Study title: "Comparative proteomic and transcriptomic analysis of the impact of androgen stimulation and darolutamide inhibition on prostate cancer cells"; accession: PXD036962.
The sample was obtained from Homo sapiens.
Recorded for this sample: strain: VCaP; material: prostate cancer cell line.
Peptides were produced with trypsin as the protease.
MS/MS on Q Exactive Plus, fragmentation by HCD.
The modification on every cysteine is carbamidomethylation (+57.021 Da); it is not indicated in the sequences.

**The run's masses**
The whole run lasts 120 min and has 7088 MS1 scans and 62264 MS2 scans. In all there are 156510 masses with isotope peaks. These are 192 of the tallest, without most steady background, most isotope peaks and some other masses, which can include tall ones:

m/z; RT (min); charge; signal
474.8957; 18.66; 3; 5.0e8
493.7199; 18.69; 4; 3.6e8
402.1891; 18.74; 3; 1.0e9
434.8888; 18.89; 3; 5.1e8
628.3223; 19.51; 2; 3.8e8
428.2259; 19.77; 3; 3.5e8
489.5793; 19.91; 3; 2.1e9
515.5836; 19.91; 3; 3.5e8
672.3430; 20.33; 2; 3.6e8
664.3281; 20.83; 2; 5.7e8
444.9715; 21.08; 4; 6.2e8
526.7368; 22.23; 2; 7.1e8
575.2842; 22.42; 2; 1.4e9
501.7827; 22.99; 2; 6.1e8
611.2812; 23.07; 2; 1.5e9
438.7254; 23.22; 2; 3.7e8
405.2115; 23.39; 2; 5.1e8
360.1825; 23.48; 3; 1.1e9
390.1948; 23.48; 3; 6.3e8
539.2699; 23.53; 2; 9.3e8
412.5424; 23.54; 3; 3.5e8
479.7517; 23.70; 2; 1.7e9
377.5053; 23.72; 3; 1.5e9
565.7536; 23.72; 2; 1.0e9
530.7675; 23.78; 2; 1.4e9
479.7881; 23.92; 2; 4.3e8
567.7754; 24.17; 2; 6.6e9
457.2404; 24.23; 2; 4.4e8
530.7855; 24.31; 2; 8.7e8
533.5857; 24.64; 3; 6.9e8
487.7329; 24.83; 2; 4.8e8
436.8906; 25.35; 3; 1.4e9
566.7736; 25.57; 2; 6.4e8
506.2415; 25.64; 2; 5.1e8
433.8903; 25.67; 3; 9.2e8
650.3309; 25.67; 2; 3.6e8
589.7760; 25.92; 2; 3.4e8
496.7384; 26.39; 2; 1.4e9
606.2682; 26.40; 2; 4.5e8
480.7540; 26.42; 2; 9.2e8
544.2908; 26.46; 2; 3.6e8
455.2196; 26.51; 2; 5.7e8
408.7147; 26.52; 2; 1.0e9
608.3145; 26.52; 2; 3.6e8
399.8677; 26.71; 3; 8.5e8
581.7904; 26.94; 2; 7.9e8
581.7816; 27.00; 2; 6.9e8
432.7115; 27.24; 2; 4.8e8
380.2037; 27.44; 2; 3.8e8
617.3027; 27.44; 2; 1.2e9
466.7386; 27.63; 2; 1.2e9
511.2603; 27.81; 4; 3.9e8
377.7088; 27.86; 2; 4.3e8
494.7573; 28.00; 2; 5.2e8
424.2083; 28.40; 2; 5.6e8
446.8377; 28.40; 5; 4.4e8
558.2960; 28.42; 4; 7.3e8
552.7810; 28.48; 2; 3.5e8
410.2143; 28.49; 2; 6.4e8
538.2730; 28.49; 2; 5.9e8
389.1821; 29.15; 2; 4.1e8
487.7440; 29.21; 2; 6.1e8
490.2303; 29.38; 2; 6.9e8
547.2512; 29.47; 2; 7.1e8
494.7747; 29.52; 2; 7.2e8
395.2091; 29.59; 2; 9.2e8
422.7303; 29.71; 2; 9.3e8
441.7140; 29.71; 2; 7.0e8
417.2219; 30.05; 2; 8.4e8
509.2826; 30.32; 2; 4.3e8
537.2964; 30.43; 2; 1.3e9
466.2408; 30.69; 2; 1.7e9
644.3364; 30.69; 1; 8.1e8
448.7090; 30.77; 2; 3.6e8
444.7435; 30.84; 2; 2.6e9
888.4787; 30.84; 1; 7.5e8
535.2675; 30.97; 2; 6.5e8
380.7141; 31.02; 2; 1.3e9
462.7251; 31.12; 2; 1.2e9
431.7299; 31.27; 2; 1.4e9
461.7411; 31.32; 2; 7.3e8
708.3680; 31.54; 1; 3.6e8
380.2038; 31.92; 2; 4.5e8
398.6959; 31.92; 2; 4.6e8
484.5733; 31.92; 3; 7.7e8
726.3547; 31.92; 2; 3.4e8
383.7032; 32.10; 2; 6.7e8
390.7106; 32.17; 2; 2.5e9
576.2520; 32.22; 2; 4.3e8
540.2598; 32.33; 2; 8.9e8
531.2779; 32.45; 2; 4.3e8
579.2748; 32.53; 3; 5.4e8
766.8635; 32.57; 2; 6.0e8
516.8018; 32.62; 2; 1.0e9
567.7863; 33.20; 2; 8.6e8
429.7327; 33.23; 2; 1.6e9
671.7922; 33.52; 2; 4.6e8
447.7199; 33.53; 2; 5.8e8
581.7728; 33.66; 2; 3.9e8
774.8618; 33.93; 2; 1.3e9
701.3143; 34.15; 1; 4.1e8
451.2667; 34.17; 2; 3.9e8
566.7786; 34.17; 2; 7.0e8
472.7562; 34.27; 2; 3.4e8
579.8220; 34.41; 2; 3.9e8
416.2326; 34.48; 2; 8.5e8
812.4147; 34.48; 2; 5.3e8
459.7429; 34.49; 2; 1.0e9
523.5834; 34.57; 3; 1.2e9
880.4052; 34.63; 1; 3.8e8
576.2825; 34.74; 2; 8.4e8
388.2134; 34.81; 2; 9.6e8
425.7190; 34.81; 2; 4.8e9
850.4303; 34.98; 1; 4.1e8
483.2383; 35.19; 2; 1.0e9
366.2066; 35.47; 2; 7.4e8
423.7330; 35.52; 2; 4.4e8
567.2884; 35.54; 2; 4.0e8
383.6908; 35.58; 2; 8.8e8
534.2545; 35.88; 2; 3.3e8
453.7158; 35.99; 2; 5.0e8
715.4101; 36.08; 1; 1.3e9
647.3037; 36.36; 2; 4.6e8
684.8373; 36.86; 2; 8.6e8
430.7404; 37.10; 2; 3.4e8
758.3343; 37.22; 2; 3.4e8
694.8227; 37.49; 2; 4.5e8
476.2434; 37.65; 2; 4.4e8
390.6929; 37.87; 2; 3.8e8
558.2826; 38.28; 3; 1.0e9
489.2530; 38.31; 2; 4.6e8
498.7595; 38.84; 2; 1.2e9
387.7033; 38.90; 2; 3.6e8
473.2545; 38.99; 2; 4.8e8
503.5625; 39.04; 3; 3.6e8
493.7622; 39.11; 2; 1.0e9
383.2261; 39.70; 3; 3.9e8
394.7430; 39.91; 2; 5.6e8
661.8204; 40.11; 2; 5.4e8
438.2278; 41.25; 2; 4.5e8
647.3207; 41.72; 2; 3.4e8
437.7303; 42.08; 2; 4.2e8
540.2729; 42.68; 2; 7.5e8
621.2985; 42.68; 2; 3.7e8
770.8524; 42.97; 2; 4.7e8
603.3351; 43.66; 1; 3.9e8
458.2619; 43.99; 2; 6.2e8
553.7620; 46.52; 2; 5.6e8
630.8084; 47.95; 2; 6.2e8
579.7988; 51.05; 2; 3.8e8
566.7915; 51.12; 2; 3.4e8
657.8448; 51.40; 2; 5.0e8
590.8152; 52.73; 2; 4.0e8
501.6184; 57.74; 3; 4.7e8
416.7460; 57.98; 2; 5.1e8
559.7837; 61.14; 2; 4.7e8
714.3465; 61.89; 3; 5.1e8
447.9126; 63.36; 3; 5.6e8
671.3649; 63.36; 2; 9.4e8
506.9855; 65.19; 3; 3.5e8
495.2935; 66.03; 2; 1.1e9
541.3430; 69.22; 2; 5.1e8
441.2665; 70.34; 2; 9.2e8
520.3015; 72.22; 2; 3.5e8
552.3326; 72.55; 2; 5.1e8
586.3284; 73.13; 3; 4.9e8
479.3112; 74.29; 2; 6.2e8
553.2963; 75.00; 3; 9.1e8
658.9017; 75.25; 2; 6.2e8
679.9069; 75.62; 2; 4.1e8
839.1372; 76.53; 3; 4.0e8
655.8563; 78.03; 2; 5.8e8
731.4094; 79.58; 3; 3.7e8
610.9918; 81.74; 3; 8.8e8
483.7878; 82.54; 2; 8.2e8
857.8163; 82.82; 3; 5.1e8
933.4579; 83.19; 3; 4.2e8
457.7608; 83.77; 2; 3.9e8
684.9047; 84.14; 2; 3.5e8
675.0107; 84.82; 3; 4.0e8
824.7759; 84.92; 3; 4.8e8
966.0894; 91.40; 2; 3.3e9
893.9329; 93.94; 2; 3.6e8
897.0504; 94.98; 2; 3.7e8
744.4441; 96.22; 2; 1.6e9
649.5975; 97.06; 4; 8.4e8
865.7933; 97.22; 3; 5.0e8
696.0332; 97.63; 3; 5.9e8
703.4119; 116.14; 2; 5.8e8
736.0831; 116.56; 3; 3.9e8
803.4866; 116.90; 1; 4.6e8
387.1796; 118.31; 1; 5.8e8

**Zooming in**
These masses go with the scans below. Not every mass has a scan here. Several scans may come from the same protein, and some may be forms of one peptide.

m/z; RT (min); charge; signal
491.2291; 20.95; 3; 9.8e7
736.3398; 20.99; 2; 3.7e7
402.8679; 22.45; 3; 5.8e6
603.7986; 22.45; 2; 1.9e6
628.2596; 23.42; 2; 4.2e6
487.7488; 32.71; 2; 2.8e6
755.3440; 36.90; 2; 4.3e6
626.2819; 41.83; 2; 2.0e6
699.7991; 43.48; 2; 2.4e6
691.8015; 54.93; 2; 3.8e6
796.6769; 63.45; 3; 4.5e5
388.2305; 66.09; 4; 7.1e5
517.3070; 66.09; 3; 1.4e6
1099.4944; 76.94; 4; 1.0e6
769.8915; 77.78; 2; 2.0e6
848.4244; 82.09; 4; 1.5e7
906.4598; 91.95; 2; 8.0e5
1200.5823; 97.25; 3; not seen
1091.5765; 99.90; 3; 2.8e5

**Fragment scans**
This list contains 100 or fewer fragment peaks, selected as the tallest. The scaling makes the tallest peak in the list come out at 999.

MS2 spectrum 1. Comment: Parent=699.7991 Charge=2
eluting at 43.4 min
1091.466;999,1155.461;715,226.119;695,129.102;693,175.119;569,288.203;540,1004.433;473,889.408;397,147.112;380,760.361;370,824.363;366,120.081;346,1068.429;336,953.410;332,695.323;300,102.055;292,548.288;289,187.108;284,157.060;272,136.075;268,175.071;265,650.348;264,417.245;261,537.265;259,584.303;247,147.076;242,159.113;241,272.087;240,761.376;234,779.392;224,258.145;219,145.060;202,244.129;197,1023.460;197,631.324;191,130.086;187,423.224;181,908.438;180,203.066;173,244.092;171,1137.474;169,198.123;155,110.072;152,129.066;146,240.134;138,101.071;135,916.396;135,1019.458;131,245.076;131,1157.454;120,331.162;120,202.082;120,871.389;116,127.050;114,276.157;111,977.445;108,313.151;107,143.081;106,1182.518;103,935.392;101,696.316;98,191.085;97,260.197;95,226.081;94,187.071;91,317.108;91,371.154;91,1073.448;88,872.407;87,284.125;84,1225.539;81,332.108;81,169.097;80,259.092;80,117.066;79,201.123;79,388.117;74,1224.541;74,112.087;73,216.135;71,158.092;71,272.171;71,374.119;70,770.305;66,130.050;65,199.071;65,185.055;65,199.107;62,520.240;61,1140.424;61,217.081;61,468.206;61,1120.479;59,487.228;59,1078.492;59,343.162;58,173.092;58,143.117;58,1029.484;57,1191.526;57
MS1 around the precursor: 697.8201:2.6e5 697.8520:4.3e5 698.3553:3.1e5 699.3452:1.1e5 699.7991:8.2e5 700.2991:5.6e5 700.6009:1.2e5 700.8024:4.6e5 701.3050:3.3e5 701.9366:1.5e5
Interpretation: GSVSDEEM(ox)MELR
Chance of being right: 0.95
Close rivals: GSVSDEEMM(ox)ELR (confidence 0.05)
Protein: Plastin-2 (LCP1, P13796)
Matched peaks, taking the likeliest candidate:
* 102.055 = imm. E
* 112.087 = imm. R-NH3
* 117.066 = a2
* 127.050 = b2-H2O
* 145.060 = b2
* 158.092 = y1-NH3
* 175.119 = y1
* 216.135 = a3
* 226.119 = b3-H2O
* 244.129 = b3
* 288.203 = y2
* 313.151 = b4-H2O
* 331.162 = b4
* 332.108 = SDE internal
* 374.119 = DEE internal
* 417.245 = y3
* 468.206 = y7-H2O++
* 548.288 = y4
* 631.324 = y5-CH4SO
* 695.323 = y5
* 760.361 = y6-CH4SO
* 824.363 = y6
* 889.408 = y7-CH4SO
* 935.392 = y7-H2O
* 953.410 = y7
* 1004.433 = y8-CH4SO
* 1068.429 = y8
* 1091.466 = y9-CH4SO
* 1155.461 = y9

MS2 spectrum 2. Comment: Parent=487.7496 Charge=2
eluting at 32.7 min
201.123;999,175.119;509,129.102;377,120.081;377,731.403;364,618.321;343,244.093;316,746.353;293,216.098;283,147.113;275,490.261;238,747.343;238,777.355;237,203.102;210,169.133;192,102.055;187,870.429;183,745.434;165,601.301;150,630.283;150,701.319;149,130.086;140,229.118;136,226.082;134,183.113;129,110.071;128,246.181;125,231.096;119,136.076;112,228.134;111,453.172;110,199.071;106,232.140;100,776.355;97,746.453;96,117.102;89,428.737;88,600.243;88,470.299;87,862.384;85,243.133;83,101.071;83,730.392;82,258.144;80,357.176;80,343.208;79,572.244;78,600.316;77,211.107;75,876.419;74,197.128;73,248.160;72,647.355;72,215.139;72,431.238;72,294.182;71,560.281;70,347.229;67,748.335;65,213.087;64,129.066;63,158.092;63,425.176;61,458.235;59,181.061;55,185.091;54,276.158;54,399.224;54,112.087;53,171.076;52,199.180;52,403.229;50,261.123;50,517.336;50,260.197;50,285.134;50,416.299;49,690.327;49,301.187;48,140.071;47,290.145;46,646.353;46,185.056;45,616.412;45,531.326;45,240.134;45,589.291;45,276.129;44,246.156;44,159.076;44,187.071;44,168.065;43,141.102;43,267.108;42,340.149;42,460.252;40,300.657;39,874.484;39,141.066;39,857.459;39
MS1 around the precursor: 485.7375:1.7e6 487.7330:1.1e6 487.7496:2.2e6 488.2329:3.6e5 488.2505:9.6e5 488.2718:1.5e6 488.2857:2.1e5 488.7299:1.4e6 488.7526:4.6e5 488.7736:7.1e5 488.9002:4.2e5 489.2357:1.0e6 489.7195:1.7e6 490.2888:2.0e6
Interpretation: NEIQSIDR
Chance of being right: 0.99
Protein: Peroxidasin homolog (PXDN, Q92626)
Matched peaks:
* 101.071 = imm. Q
* 102.055 = imm. E
* 112.087 = imm. R-NH3
* 158.092 = y1-NH3
* 175.119 = y1
* 216.098 = a2
* 226.082 = b2-H2O
* 244.093 = b2
* 290.145 = y2
* 300.657 = y5-H2O++
* 340.149 = b3-NH3
* 357.176 = b3
* 403.229 = y3
* 490.261 = y4
* 618.321 = y5
* 731.403 = y6

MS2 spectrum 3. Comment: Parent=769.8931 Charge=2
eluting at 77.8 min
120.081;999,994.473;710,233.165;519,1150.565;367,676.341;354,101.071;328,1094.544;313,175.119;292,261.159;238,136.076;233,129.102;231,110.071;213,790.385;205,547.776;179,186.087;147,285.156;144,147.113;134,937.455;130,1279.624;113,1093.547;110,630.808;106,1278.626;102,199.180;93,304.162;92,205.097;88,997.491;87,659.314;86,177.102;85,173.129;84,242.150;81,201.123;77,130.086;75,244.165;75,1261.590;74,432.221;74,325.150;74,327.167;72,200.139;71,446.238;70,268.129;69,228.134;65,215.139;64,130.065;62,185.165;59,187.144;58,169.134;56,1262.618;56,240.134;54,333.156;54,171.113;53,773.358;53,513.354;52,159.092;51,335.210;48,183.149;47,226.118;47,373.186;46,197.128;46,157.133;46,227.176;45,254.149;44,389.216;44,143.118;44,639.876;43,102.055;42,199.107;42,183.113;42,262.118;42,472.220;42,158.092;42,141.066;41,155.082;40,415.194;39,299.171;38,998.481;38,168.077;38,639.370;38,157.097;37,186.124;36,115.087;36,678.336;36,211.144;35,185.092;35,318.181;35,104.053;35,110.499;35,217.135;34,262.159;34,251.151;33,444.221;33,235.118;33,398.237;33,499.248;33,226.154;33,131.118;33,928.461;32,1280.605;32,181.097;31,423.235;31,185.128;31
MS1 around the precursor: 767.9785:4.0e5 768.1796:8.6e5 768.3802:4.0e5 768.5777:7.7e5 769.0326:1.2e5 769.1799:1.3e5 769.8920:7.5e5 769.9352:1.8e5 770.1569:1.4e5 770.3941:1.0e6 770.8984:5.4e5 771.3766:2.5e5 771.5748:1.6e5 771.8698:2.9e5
Interpretation: FLQGVGFNPFQER
Chance of being right: 0.99
Protein: Helicase ARIP4 (RAD54L2, Q9Y4B4)
Matched peaks:
* 101.071 = imm. Q
* 102.055 = imm. E
* 120.081 = imm. F
* 129.102 = GV-CO internal
* 157.097 = GV internal
* 158.092 = y1-NH3
* 175.119 = y1
* 177.102 = GF-CO internal
* 186.087 = QG internal
* 205.097 = GF internal
* 233.165 = a2
* 242.150 = LQ internal
* 261.159 = b2
* 262.118 = FN internal
* 285.156 = QGV internal
* 299.171 = LQG internal
* 304.162 = y2
* 373.186 = PFQ internal
* 389.216 = b3
* 398.237 = LQGV internal
* 415.194 = y3-NH3
* 432.221 = y3
* 446.238 = b4
* 630.808 = y11-H2O++
* 659.314 = y5-NH3
* 676.341 = y5
* 773.358 = y6-NH3
* 790.385 = y6
* 937.455 = y7
* 994.473 = y8
* 1093.547 = y9
* 1150.565 = y10
* 1261.590 = y11-NH3
* 1278.626 = y11
* 1279.624 = y11 isotope

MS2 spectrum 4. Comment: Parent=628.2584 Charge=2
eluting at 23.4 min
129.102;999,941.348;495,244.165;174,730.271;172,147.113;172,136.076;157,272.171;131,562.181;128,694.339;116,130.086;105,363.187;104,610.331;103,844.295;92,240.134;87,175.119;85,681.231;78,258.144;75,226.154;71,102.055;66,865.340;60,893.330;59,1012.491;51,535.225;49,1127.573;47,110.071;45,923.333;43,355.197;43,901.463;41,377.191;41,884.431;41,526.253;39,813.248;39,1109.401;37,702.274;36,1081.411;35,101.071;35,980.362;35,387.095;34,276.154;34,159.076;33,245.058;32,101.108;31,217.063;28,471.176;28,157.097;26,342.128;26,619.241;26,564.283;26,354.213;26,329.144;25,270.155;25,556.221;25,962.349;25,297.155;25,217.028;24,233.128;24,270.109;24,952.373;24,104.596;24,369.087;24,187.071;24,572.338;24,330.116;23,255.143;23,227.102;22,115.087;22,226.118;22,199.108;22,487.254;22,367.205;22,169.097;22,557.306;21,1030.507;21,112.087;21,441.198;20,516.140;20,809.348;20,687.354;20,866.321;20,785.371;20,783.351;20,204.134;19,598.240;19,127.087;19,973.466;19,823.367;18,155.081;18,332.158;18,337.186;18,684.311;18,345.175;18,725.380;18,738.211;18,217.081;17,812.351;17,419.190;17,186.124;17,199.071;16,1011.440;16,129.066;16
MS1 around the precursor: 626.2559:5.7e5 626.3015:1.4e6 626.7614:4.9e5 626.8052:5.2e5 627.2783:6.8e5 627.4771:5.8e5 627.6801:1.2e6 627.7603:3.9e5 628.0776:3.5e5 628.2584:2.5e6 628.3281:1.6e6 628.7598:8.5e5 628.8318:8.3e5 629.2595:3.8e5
Interpretation: M(ox)D(-h2o)STEPAYSEK
Chance of being right: 0.75
Close rivals: M(ox)DS(-h2o)TEPAYSEK (confidence 0.05); M(ox)DST(-h2o)EPAYSEK (confidence 0.05)
Protein: Elongation factor 1-alpha 2 (EEF1A2, Q05639)
Matched peaks, taking the likeliest candidate:
* 101.108 = imm. K
* 102.055 = imm. E
* 129.102 = y1-H2O
* 130.086 = y1-NH3
* 136.076 = imm. Y
* 147.113 = y1
* 217.063 = a2
* 245.058 = b2
* 258.144 = y2-H2O
* 276.154 = y2
* 332.158 = PAY internal
* 345.175 = y3-H2O
* 363.187 = y3
* 419.190 = PAYS internal
* 526.253 = y4
* 562.181 = b5
* 694.339 = y6
* 702.274 = a7
* 730.271 = b7
* 865.340 = a8
* 893.330 = b8
* 952.373 = a9
* 962.349 = b9-H2O
* 980.362 = b9
* 1081.411 = a10
* 1109.401 = b10

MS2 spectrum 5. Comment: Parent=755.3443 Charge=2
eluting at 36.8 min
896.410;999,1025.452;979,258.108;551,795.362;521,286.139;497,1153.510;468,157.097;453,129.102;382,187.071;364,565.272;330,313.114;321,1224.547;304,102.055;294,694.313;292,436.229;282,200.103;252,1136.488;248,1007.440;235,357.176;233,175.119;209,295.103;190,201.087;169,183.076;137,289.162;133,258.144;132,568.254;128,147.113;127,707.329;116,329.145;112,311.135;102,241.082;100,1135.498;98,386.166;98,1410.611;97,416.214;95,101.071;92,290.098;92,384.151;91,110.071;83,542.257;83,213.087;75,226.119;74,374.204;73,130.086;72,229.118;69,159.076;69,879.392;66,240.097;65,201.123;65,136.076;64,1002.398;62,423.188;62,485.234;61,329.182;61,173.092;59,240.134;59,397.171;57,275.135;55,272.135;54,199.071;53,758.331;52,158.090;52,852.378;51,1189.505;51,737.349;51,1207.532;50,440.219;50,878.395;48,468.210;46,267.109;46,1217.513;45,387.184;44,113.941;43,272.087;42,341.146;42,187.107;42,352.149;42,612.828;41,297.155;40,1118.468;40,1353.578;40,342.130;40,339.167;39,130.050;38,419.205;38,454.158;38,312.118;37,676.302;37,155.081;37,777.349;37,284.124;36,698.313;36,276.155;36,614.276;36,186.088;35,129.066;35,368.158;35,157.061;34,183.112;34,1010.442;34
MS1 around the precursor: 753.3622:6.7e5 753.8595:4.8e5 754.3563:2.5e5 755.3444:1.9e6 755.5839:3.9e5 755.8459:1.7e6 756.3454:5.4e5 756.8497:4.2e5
Interpretation: VGEAQETTEEFNR
Chance of being right: 0.99
Protein: Cyclin-D1-binding protein 1 (CCNDBP1, O95273)
Matched peaks:
* 101.071 = imm. Q
* 102.055 = imm. E
* 129.102 = a2
* 157.097 = b2
* 158.090 = y1-NH3
* 159.076 = GE-CO internal
* 173.092 = EA-CO internal
* 175.119 = y1
* 183.076 = EA-H2O internal
* 187.071 = GE internal
* 200.103 = AQ internal
* 201.087 = EA internal
* 240.097 = QE-H2O internal
* 258.108 = QE internal
* 258.144 = a3
* 272.135 = y2-NH3
* 286.139 = b3
* 289.162 = y2
* 311.135 = EAQ-H2O internal
* 329.145 = EAQ internal
* 329.182 = a4
* 339.167 = b4-H2O
* 357.176 = b4
* 386.166 = GEAQ internal
* 419.205 = y3-NH3
* 436.229 = y3
* 468.210 = b5-NH3
* 485.234 = b5
* 565.272 = y4
* 568.254 = y9-H2O++
* 614.276 = b6
* 676.302 = y5-H2O
* 694.313 = y5
* 777.349 = y6-H2O
* 795.362 = y6
* 878.395 = y7-H2O
* 896.410 = y7
* 1007.440 = y8-H2O
* 1025.452 = y8
* 1135.498 = y9-H2O
* 1136.488 = y9-NH3
* 1153.510 = y9
* 1207.532 = y10-NH3
* 1224.547 = y10
* 1353.578 = y11
* 1410.611 = y12

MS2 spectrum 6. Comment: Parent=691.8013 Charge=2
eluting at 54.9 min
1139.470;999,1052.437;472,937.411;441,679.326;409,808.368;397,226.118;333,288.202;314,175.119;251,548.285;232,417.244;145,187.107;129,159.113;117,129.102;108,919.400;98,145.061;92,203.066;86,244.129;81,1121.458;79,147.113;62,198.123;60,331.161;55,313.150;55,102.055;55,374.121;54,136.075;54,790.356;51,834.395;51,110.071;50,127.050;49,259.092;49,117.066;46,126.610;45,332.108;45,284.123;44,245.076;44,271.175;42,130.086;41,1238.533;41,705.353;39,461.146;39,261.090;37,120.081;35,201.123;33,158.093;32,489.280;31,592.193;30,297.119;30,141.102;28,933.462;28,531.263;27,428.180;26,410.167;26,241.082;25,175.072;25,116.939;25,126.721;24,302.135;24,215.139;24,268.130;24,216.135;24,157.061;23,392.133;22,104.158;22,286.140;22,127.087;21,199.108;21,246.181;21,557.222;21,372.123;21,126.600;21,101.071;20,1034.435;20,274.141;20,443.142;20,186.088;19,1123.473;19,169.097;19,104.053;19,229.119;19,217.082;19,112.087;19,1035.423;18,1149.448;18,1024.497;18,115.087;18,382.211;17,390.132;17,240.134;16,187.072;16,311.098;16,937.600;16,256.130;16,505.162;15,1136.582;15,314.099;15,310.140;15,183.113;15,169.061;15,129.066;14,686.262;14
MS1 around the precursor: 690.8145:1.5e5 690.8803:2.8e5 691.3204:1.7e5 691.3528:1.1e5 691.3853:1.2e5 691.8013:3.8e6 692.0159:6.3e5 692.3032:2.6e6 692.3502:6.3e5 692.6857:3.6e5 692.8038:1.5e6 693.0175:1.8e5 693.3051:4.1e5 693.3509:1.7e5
Against scan 1, this peptide measures about 16.00 Da lighter. The peaks in common include that scan's b2, b3, b4, y1, y2, y3 and y4. Moved by the same mass: scan 1's y5 to 679.326, y6 to 808.368, y7 to 937.411, y8 to 1052.437, y9 to 1139.470.
Interpretation: GSVSDEEMMELR
Chance of being right: 0.99
Protein: Plastin-2 (LCP1, P13796)
Matched peaks:
* 102.055 = imm. E
* 104.053 = imm. M
* 112.087 = imm. R-NH3
* 117.066 = a2
* 127.050 = b2-H2O
* 145.061 = b2
* 158.093 = y1-NH3
* 159.113 = SV-CO internal
* 169.097 = SV-H2O internal
* 175.072 = SD-CO internal
* 175.119 = y1
* 187.107 = SV internal
* 203.066 = SD internal
* 216.135 = a3
* 217.082 = DE-CO internal
* 226.118 = b3-H2O
* 241.082 = EE-H2O internal
* 244.129 = b3
* 245.076 = DE internal
* 256.130 = SVS-H2O internal
* 259.092 = EE internal
* 261.090 = EM internal
* 271.175 = y2-NH3
* 274.141 = SVS internal
* 284.123 = VSD-H2O internal
* 288.202 = y2
* 302.135 = VSD internal
* 313.150 = b4-H2O
* 314.099 = SDE-H2O internal
* 331.161 = b4
* 332.108 = SDE internal
* 372.123 = EEM-H2O internal
* 374.121 = DEE internal
* 390.132 = EEM internal
* 392.133 = EMM internal
* 417.244 = y3
* 428.180 = b5-H2O
* 505.162 = DEEM internal
* 531.263 = y4-NH3
* 548.285 = y4
* 557.222 = b6-H2O
* 679.326 = y5
* 686.262 = b7-H2O
* 790.356 = y6-H2O
* 808.368 = y6
* 919.400 = y7-H2O
* 937.411 = y7
* 1034.435 = y8-H2O
* 1052.437 = y8
* 1121.458 = y9-H2O
* 1139.470 = y9
* 1238.533 = y10
Looks chimeric with: EGQEEVLKEVVESEGERK (3+), giving y1 147.113, b2 187.072, y4 489.280, y6 705.353, y7 834.395, y8 933.462

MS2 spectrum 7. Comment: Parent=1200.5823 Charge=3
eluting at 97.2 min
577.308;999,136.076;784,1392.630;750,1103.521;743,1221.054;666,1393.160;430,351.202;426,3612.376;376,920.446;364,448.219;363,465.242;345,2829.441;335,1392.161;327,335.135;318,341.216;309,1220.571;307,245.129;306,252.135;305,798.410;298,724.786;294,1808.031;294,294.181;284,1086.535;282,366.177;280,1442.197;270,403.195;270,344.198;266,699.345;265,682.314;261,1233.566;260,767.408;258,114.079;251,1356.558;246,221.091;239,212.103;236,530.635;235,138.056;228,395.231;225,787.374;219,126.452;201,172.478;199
Interpretation: IGYNPATVPFVPISGWHGDNMLEPSPN(deam)MPWFK
Chance of being right: 0.50
Close rivals: IGYNPATVPFVPISGWHGDN(deam)MLEPSPNMPWFK (confidence 0.15)
Protein: Elongation factor 1-alpha 2 (EEF1A2, Q05639), if the peptide is right
Matched peaks, taking the likeliest candidate:
* 136.076 = imm. Y
* 294.181 = y2
* 335.135 = GYN internal
* 344.198 = VPF internal
* 448.219 = b4
* 577.308 = y4
* 699.345 = b7-H2O
* 787.374 = y13-H2O++
* 798.410 = b8-H2O
* 920.446 = y7
* 1221.054 = y21++
* 1233.566 = y10
* 1392.630 = y24++
* 1442.197 = y25++

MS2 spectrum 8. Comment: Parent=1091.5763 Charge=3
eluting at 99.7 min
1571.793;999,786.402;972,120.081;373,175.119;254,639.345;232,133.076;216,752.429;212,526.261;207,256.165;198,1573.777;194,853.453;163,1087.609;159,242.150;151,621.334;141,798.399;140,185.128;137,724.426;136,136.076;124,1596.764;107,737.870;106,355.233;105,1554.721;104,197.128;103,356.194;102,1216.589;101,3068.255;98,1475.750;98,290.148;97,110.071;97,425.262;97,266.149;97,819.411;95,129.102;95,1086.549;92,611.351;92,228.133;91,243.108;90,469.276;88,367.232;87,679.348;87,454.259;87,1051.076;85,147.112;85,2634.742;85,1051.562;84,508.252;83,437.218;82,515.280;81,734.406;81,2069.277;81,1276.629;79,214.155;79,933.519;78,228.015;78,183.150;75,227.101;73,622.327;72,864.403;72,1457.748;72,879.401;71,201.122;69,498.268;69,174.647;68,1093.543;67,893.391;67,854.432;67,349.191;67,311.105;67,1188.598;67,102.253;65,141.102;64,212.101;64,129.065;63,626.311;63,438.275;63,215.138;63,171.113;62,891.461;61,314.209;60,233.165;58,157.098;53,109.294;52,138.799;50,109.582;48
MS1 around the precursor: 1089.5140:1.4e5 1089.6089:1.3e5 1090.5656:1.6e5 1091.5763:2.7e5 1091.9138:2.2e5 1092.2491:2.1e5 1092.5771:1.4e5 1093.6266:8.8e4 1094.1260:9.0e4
Interpretation: IAAFFAESLPSVGGQIIPPAGYFSQVAEHIR
Chance of being right: 0.90
Protein: 5-phosphohydroxy-L-lysine phospho-lyase (PHYKPL, Q8IUZ5)
Matched peaks:
* 110.071 = imm. H
* 120.081 = imm. F
* 136.076 = imm. Y
* 175.119 = y1
* 185.128 = b2
* 243.108 = GGQ internal
* 256.165 = b3
* 266.149 = PPA internal
* 290.148 = AAF internal
* 355.233 = QII internal
* 356.194 = GGQI internal
* 425.262 = y3
* 437.218 = AAFF internal
* 526.261 = PSVGGQ internal
* 621.334 = b6
* 737.870 = y13++
* 786.402 = y14++
* 819.411 = b8-H2O
* 1457.748 = b15-H2O
* 1475.750 = b15
* 1571.793 = y14

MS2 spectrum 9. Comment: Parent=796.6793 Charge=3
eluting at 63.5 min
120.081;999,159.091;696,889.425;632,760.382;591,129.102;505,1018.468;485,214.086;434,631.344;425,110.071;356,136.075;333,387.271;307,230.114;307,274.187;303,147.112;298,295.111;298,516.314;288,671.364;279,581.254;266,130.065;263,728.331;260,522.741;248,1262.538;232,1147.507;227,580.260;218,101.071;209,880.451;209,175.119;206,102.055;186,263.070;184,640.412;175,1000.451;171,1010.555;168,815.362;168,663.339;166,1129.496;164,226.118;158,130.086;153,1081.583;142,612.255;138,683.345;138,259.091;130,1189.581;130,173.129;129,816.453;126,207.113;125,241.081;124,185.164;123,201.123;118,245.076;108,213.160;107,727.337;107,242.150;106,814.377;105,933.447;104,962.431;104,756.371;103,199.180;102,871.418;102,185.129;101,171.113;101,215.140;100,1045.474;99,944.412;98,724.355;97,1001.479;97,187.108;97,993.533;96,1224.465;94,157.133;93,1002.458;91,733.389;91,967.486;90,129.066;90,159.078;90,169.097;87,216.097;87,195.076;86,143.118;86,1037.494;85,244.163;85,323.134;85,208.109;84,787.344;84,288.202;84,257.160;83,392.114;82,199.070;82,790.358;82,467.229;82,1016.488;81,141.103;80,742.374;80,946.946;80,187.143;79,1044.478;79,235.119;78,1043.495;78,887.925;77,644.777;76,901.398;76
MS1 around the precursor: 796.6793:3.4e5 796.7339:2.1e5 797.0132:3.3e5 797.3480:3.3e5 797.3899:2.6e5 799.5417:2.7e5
Interpretation: QPDKEFSFM(ox)DEEEEDEIRV
Chance of being right: 0.99
Protein: Cdc42 effector protein 4 (CDC42EP4, Q9H3Q1)
Matched peaks:
* 101.071 = a1
* 102.055 = imm. E
* 120.081 = imm. F
* 208.109 = b2-H2O
* 226.118 = b2
* 257.160 = y2-NH3
* 274.187 = y2
* 323.134 = b3-H2O
* 387.271 = y3
* 392.114 = M(ox)DE internal
* 516.314 = y4
* 581.254 = b5-NH3
* 612.255 = b10-H2O++
* 631.344 = y5
* 727.337 = b6-H2O
* 728.331 = b6-NH3
* 742.374 = y6-H2O
* 760.382 = y6
* 814.377 = b7-H2O
* 815.362 = b7-NH3
* 871.418 = y7-H2O
* 889.425 = y7
* 962.431 = b8-NH3
* 1000.451 = y8-H2O
* 1018.468 = y8
* 1129.496 = y9-H2O
* 1147.507 = y9
* 1262.538 = y10

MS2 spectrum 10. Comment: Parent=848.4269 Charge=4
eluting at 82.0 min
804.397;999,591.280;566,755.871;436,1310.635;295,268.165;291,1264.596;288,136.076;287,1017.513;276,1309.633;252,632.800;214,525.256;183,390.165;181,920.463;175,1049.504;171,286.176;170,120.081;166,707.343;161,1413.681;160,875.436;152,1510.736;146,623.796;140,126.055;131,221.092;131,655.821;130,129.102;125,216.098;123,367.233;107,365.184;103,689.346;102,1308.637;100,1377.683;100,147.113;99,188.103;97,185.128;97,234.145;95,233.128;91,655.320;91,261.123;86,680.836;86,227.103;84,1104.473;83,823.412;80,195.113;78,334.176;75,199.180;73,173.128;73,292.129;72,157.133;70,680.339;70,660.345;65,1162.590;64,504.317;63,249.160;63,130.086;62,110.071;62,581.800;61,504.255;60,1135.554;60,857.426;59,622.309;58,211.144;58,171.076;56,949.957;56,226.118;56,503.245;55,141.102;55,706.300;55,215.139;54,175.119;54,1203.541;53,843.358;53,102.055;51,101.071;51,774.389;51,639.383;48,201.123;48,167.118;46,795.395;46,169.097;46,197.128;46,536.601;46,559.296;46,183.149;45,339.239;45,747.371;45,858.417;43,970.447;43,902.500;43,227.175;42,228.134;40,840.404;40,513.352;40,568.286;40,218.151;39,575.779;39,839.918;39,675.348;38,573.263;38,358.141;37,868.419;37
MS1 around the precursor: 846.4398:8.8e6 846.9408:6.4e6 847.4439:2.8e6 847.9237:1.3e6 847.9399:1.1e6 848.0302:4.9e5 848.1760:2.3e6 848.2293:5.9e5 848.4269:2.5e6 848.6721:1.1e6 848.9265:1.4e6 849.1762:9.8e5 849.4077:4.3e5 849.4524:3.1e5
Interpretation: no peptide assigned

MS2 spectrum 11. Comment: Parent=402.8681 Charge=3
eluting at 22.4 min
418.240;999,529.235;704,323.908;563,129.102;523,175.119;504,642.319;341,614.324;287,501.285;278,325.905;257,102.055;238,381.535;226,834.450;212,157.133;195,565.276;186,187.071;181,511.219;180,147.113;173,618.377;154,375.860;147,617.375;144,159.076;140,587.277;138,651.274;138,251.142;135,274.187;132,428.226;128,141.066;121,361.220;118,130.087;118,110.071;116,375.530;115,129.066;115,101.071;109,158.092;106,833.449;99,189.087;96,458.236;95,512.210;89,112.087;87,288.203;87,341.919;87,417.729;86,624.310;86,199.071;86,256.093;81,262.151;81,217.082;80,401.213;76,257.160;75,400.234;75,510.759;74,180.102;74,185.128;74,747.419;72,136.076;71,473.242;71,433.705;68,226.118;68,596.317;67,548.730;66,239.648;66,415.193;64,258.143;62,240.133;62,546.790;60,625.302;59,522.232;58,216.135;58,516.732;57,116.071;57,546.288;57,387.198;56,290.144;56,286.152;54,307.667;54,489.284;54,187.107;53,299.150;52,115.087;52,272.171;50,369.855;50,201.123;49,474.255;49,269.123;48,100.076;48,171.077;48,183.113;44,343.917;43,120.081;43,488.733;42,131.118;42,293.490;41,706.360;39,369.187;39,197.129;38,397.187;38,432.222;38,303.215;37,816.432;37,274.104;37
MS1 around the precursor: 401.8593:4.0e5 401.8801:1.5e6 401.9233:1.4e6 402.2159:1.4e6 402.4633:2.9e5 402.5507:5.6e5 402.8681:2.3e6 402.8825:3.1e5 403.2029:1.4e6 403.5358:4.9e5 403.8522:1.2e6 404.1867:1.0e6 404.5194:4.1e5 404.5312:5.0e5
Interpretation: ERENLM(ox)GSVR
Chance of being right: 0.99
Protein: Golgi SNAP receptor complex member 1 (GOSR1, O95249)
Matched peaks:
* 102.055 = a1
* 112.087 = imm. R-NH3
* 158.092 = y1-NH3
* 175.119 = y1
* 257.160 = y2-NH3
* 269.123 = b2-NH3
* 274.187 = y2
* 286.152 = b2
* 361.220 = y3
* 381.535 = parent-CH4SO+++
* 387.198 = a3
* 400.234 = y4-H2O
* 401.213 = y4-NH3
* 415.193 = b3
* 418.240 = y4
* 512.210 = b4-NH3
* 529.235 = b4
* 565.276 = y5
* 614.324 = a5
* 624.310 = b5-H2O
* 642.319 = b5

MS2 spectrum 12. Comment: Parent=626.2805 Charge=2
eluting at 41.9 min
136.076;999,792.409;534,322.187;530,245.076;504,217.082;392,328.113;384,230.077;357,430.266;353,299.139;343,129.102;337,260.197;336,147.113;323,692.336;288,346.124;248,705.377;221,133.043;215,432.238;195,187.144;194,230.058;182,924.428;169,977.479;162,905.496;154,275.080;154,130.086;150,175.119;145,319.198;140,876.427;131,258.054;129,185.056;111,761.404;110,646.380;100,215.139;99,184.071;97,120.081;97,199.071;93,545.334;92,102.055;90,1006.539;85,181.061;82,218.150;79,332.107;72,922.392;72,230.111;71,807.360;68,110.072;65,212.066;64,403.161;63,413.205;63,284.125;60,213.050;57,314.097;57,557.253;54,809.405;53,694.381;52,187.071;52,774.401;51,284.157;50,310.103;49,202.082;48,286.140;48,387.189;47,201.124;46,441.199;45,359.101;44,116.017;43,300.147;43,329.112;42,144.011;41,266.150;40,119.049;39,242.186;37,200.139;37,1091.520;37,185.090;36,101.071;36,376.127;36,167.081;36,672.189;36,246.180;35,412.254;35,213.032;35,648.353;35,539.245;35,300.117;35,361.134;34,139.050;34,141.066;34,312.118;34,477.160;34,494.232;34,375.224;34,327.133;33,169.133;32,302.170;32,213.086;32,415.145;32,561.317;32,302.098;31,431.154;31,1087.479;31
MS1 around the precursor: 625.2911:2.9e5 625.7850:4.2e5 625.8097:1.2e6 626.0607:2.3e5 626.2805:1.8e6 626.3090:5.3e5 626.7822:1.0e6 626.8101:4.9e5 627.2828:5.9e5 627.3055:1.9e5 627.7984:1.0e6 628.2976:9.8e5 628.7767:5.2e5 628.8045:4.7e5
Interpretation: CNTDDTIGDLK
Chance of being right: 0.99
Protein: Ubiquitin-like protein 5 (UBL5, Q9BZL1)
Matched peaks:
* 129.102 = y1-H2O
* 130.086 = y1-NH3
* 133.043 = a1
* 147.113 = y1
* 242.186 = y2-H2O
* 258.054 = b2-NH3
* 260.197 = y2
* 275.080 = b2
* 359.101 = b3-NH3
* 375.224 = y3
* 376.127 = b3
* 545.334 = y5
* 646.380 = y6
* 761.404 = y7
* 876.427 = y8
* 977.479 = y9
* 1091.520 = y10
Looks chimeric with: DETLSGSELTAK (2+), giving y2 218.150, b2 245.076, y3 319.198, b3 346.124, y6 648.353, y7 705.377, y8 792.409, y9 905.496, y10 1006.539

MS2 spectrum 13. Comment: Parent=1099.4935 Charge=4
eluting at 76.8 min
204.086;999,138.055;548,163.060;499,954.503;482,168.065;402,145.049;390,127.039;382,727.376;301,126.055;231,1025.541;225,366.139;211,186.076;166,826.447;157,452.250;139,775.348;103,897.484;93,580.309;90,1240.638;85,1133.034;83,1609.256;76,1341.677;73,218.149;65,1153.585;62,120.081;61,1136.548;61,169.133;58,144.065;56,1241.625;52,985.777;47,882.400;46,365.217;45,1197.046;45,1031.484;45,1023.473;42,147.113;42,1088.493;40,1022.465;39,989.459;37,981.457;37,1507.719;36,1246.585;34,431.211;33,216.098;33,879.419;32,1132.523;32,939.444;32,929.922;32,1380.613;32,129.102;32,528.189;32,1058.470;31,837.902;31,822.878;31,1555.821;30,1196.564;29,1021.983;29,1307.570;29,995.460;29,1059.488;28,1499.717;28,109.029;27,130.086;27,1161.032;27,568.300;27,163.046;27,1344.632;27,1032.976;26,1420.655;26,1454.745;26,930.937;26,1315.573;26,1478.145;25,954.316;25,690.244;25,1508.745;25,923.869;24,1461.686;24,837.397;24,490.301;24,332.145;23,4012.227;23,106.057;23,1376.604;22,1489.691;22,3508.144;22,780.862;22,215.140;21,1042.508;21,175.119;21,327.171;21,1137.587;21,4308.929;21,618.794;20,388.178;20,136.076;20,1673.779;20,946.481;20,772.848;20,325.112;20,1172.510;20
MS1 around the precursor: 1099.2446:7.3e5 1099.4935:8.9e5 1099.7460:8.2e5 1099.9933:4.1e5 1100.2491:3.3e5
Interpretation: GHHVSQEPWN(HexNAc2Hex6)SSITLTSQAGAVFQSFAK selected as M+2
Chance of being right: 0.90
Protein: Deoxyribonuclease-2-alpha (DNASE2, O00115)
Matched peaks:
* 120.081 = imm. F
* 129.102 = y1-H2O
* 130.086 = y1-NH3
* 138.055 = oxonium HexNAc fragment
* 144.065 = oxonium HexNAc fragment
* 147.113 = y1
* 168.065 = oxonium HexNAc-2H2O
* 186.076 = oxonium HexNAc-H2O
* 204.086 = oxonium HexNAc
* 215.140 = IT internal
* 216.098 = SQ internal
* 218.149 = y2
* 332.145 = b3
* 365.217 = y3
* 366.139 = oxonium HexHexNAc
* 388.178 = b7++
* 431.211 = b4
* 452.250 = y4
* 528.189 = oxonium Hex2HexNAc
* 568.300 = y11-H2O++
* 580.309 = y5
* 727.376 = y6
* 775.348 = b7
* 780.862 = b14++
* 826.447 = y7
* 837.397 = b15++
* 837.902 = b15++ isotope
* 879.419 = b16-NH3++
* 897.484 = y8
* 954.503 = y9
* 995.460 = b18++
* 1021.983 = b19-H2O++
* 1022.465 = b19-NH3++
* 1025.541 = y10
* 1058.470 = b9
* 1059.488 = b20++
* 1153.585 = y11
* 1172.510 = b10
* 1240.638 = y12
* 1341.677 = y13
* 1454.745 = y14
* 1507.719 = Y0++
* 1555.821 = y15
* 1609.256 = Y1++
* 1673.779 = b15

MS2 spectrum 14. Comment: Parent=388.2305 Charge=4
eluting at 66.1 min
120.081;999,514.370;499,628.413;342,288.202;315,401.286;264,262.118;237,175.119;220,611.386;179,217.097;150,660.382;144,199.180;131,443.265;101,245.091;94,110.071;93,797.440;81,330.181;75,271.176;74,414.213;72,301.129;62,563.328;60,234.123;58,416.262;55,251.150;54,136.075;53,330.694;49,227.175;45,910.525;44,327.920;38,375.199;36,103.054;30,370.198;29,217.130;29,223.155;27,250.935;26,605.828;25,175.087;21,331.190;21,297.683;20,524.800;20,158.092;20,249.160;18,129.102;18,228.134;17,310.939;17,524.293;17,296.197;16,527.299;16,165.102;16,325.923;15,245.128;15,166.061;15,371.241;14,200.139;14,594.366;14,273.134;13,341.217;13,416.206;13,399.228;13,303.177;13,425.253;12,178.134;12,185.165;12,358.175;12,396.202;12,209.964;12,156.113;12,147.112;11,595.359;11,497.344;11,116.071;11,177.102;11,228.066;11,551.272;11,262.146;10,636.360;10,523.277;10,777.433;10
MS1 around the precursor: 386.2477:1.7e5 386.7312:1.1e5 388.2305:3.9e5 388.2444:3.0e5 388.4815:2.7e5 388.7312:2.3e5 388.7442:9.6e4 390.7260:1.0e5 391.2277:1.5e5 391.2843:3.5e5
Interpretation: LLLYHLHPFLQR
Chance of being right: 0.99
Protein: Beta-1,4-galactosyltransferase 3 (B4GALT3, O60512)
Matched peaks:
* 110.071 = imm. H
* 120.081 = imm. F
* 136.075 = imm. Y
* 158.092 = y1-NH3
* 175.119 = y1
* 199.180 = a2
* 227.175 = b2
* 303.177 = y2
* 330.694 = y5++
* 399.228 = y6++
* 414.213 = LYH internal
* 416.262 = y3
* 524.293 = y8++
* 524.800 = y8++ isotope
* 527.299 = LLYH internal
* 551.272 = YHLH internal
* 563.328 = y4
* 605.828 = y9++
* 660.382 = y5
* 797.440 = y6
* 910.525 = y7

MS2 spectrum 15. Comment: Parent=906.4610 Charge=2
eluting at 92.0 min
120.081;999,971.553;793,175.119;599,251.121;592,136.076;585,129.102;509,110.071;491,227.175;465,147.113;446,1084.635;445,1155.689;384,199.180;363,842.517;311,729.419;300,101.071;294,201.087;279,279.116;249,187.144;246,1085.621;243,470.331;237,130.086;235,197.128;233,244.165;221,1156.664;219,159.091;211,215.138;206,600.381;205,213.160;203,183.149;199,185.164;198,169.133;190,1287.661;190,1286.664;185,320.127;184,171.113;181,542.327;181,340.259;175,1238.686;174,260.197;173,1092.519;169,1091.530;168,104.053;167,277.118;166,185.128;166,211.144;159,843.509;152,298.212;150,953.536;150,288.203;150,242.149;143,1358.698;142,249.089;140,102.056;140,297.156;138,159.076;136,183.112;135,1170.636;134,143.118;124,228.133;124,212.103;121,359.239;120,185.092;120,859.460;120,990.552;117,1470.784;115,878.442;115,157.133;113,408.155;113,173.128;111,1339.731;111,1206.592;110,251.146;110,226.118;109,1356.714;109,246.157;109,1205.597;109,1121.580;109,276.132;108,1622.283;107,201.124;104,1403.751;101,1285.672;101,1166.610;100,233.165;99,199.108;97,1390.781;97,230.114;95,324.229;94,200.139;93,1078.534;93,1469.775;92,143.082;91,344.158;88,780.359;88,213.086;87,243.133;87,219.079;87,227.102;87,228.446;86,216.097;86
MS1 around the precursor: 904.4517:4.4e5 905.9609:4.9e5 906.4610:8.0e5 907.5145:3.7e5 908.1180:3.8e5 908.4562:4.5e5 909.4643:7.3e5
Interpretation: MFETM(ox)AIEIEQLLAR selected as M+1
Chance of being right: 0.99
Protein: Golgi SNAP receptor complex member 1 (GOSR1, O95249)
Matched peaks:
* 101.071 = imm. Q
* 102.056 = imm. E
* 104.053 = imm. M
* 120.081 = imm. F
* 175.119 = y1
* 246.157 = y2
* 251.121 = a2
* 279.116 = b2
* 298.212 = LLA internal
* 320.127 = TM(ox)A internal
* 359.239 = y3
* 408.155 = b3
* 600.381 = y5
* 729.419 = y6
* 842.517 = y7
* 953.536 = y8-H2O
* 971.553 = y8
* 1084.635 = y9
* 1155.689 = y10
* 1285.672 = y11-NH3
* 1286.664 = y11-NH3 isotope
* 1287.661 = y11-NH3 2nd isotope
* 1403.751 = y12

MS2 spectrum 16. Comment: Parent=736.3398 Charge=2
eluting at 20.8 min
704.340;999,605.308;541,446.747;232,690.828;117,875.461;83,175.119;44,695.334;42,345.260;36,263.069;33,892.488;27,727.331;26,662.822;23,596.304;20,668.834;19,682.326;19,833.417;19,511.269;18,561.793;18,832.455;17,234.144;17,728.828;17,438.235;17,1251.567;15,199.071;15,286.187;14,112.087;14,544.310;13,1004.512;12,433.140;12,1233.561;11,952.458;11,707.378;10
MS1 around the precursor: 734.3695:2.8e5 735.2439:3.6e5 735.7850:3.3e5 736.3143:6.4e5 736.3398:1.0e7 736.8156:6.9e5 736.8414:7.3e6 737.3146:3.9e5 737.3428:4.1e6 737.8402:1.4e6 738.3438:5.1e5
Interpretation: M(ox)DSTEPAYSEK(me3)R
Chance of being right: 0.90
Protein: Elongation factor 1-alpha 2 (EEF1A2, Q05639)
Matched peaks:
* 112.087 = imm. R-NH3
* 175.119 = y1
* 199.071 = b2-CH4SO
* 263.069 = b2
* 345.260 = y2
* 433.140 = b4-H2O
* 438.235 = y7-NH3++
* 446.747 = y7++
* 511.269 = y8++
* 544.310 = y4-NH3
* 561.793 = y9++
* 596.304 = y10-H2O++
* 605.308 = y10++
* 662.822 = y11++
* 704.340 = parent-CH4SO++
* 707.378 = y5-NH3
* 727.331 = parent-H2O++
* 875.461 = y7-NH3
* 892.488 = y7
* 1004.512 = y8-NH3
* 1233.561 = b11-CH4SO

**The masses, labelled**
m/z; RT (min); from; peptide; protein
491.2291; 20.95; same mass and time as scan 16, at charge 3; M(ox)DSTEPAYSEK(me3)R; EEF1A2
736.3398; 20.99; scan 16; M(ox)DSTEPAYSEK(me3)R; EEF1A2
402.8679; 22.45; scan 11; ERENLM(ox)GSVR; GOSR1
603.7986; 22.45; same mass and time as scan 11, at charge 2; ERENLM(ox)GSVR; GOSR1
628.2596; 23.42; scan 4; M(ox)D(-h2o)STEPAYSEK (site uncertain); EEF1A2
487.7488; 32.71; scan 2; NEIQSIDR; PXDN
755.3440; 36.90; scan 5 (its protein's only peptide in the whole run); VGEAQETTEEFNR; CCNDBP1 (rests on one peptide)
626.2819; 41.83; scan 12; CNTDDTIGDLK; UBL5
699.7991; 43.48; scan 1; GSVSDEEM(ox)MELR (site uncertain); LCP1
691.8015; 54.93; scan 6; GSVSDEEMMELR; LCP1
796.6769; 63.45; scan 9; QPDKEFSFM(ox)DEEEEDEIRV; CDC42EP4
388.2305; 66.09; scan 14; LLLYHLHPFLQR; B4GALT3
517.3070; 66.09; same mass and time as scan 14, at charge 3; LLLYHLHPFLQR; B4GALT3
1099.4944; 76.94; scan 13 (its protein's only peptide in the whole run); GHHVSQEPWN(HexNAc2Hex6)SSITLTSQAGAVFQSFAK selected as M+2; DNASE2 (rests on one peptide)
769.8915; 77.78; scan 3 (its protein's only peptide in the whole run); FLQGVGFNPFQER; RAD54L2 (rests on one peptide)
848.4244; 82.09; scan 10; no label; -
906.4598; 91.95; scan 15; MFETM(ox)AIEIEQLLAR selected as M+1; GOSR1
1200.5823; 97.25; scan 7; IGYNPATVPFVPISGWHGDNMLEPSPN(deam)MPWFK (uncertain); EEF1A2, if the peptide is right
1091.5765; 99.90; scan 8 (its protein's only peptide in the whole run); IAAFFAESLPSVGGQIIPPAGYFSQVAEHIR; PHYKPL (rests on one peptide)

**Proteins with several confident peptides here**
- Scans 4 and 16: 2 peptides of Elongation factor 1-alpha 2 (EEF1A2, Q05639). These scans cover residues 155-166 of its 463 residues. Scan 7 may belong here too.
- Scans 11 and 15: 2 peptides of Golgi SNAP receptor complex member 1 (GOSR1, O95249). These scans cover residues 66-80 and 134-143 of its 250 residues.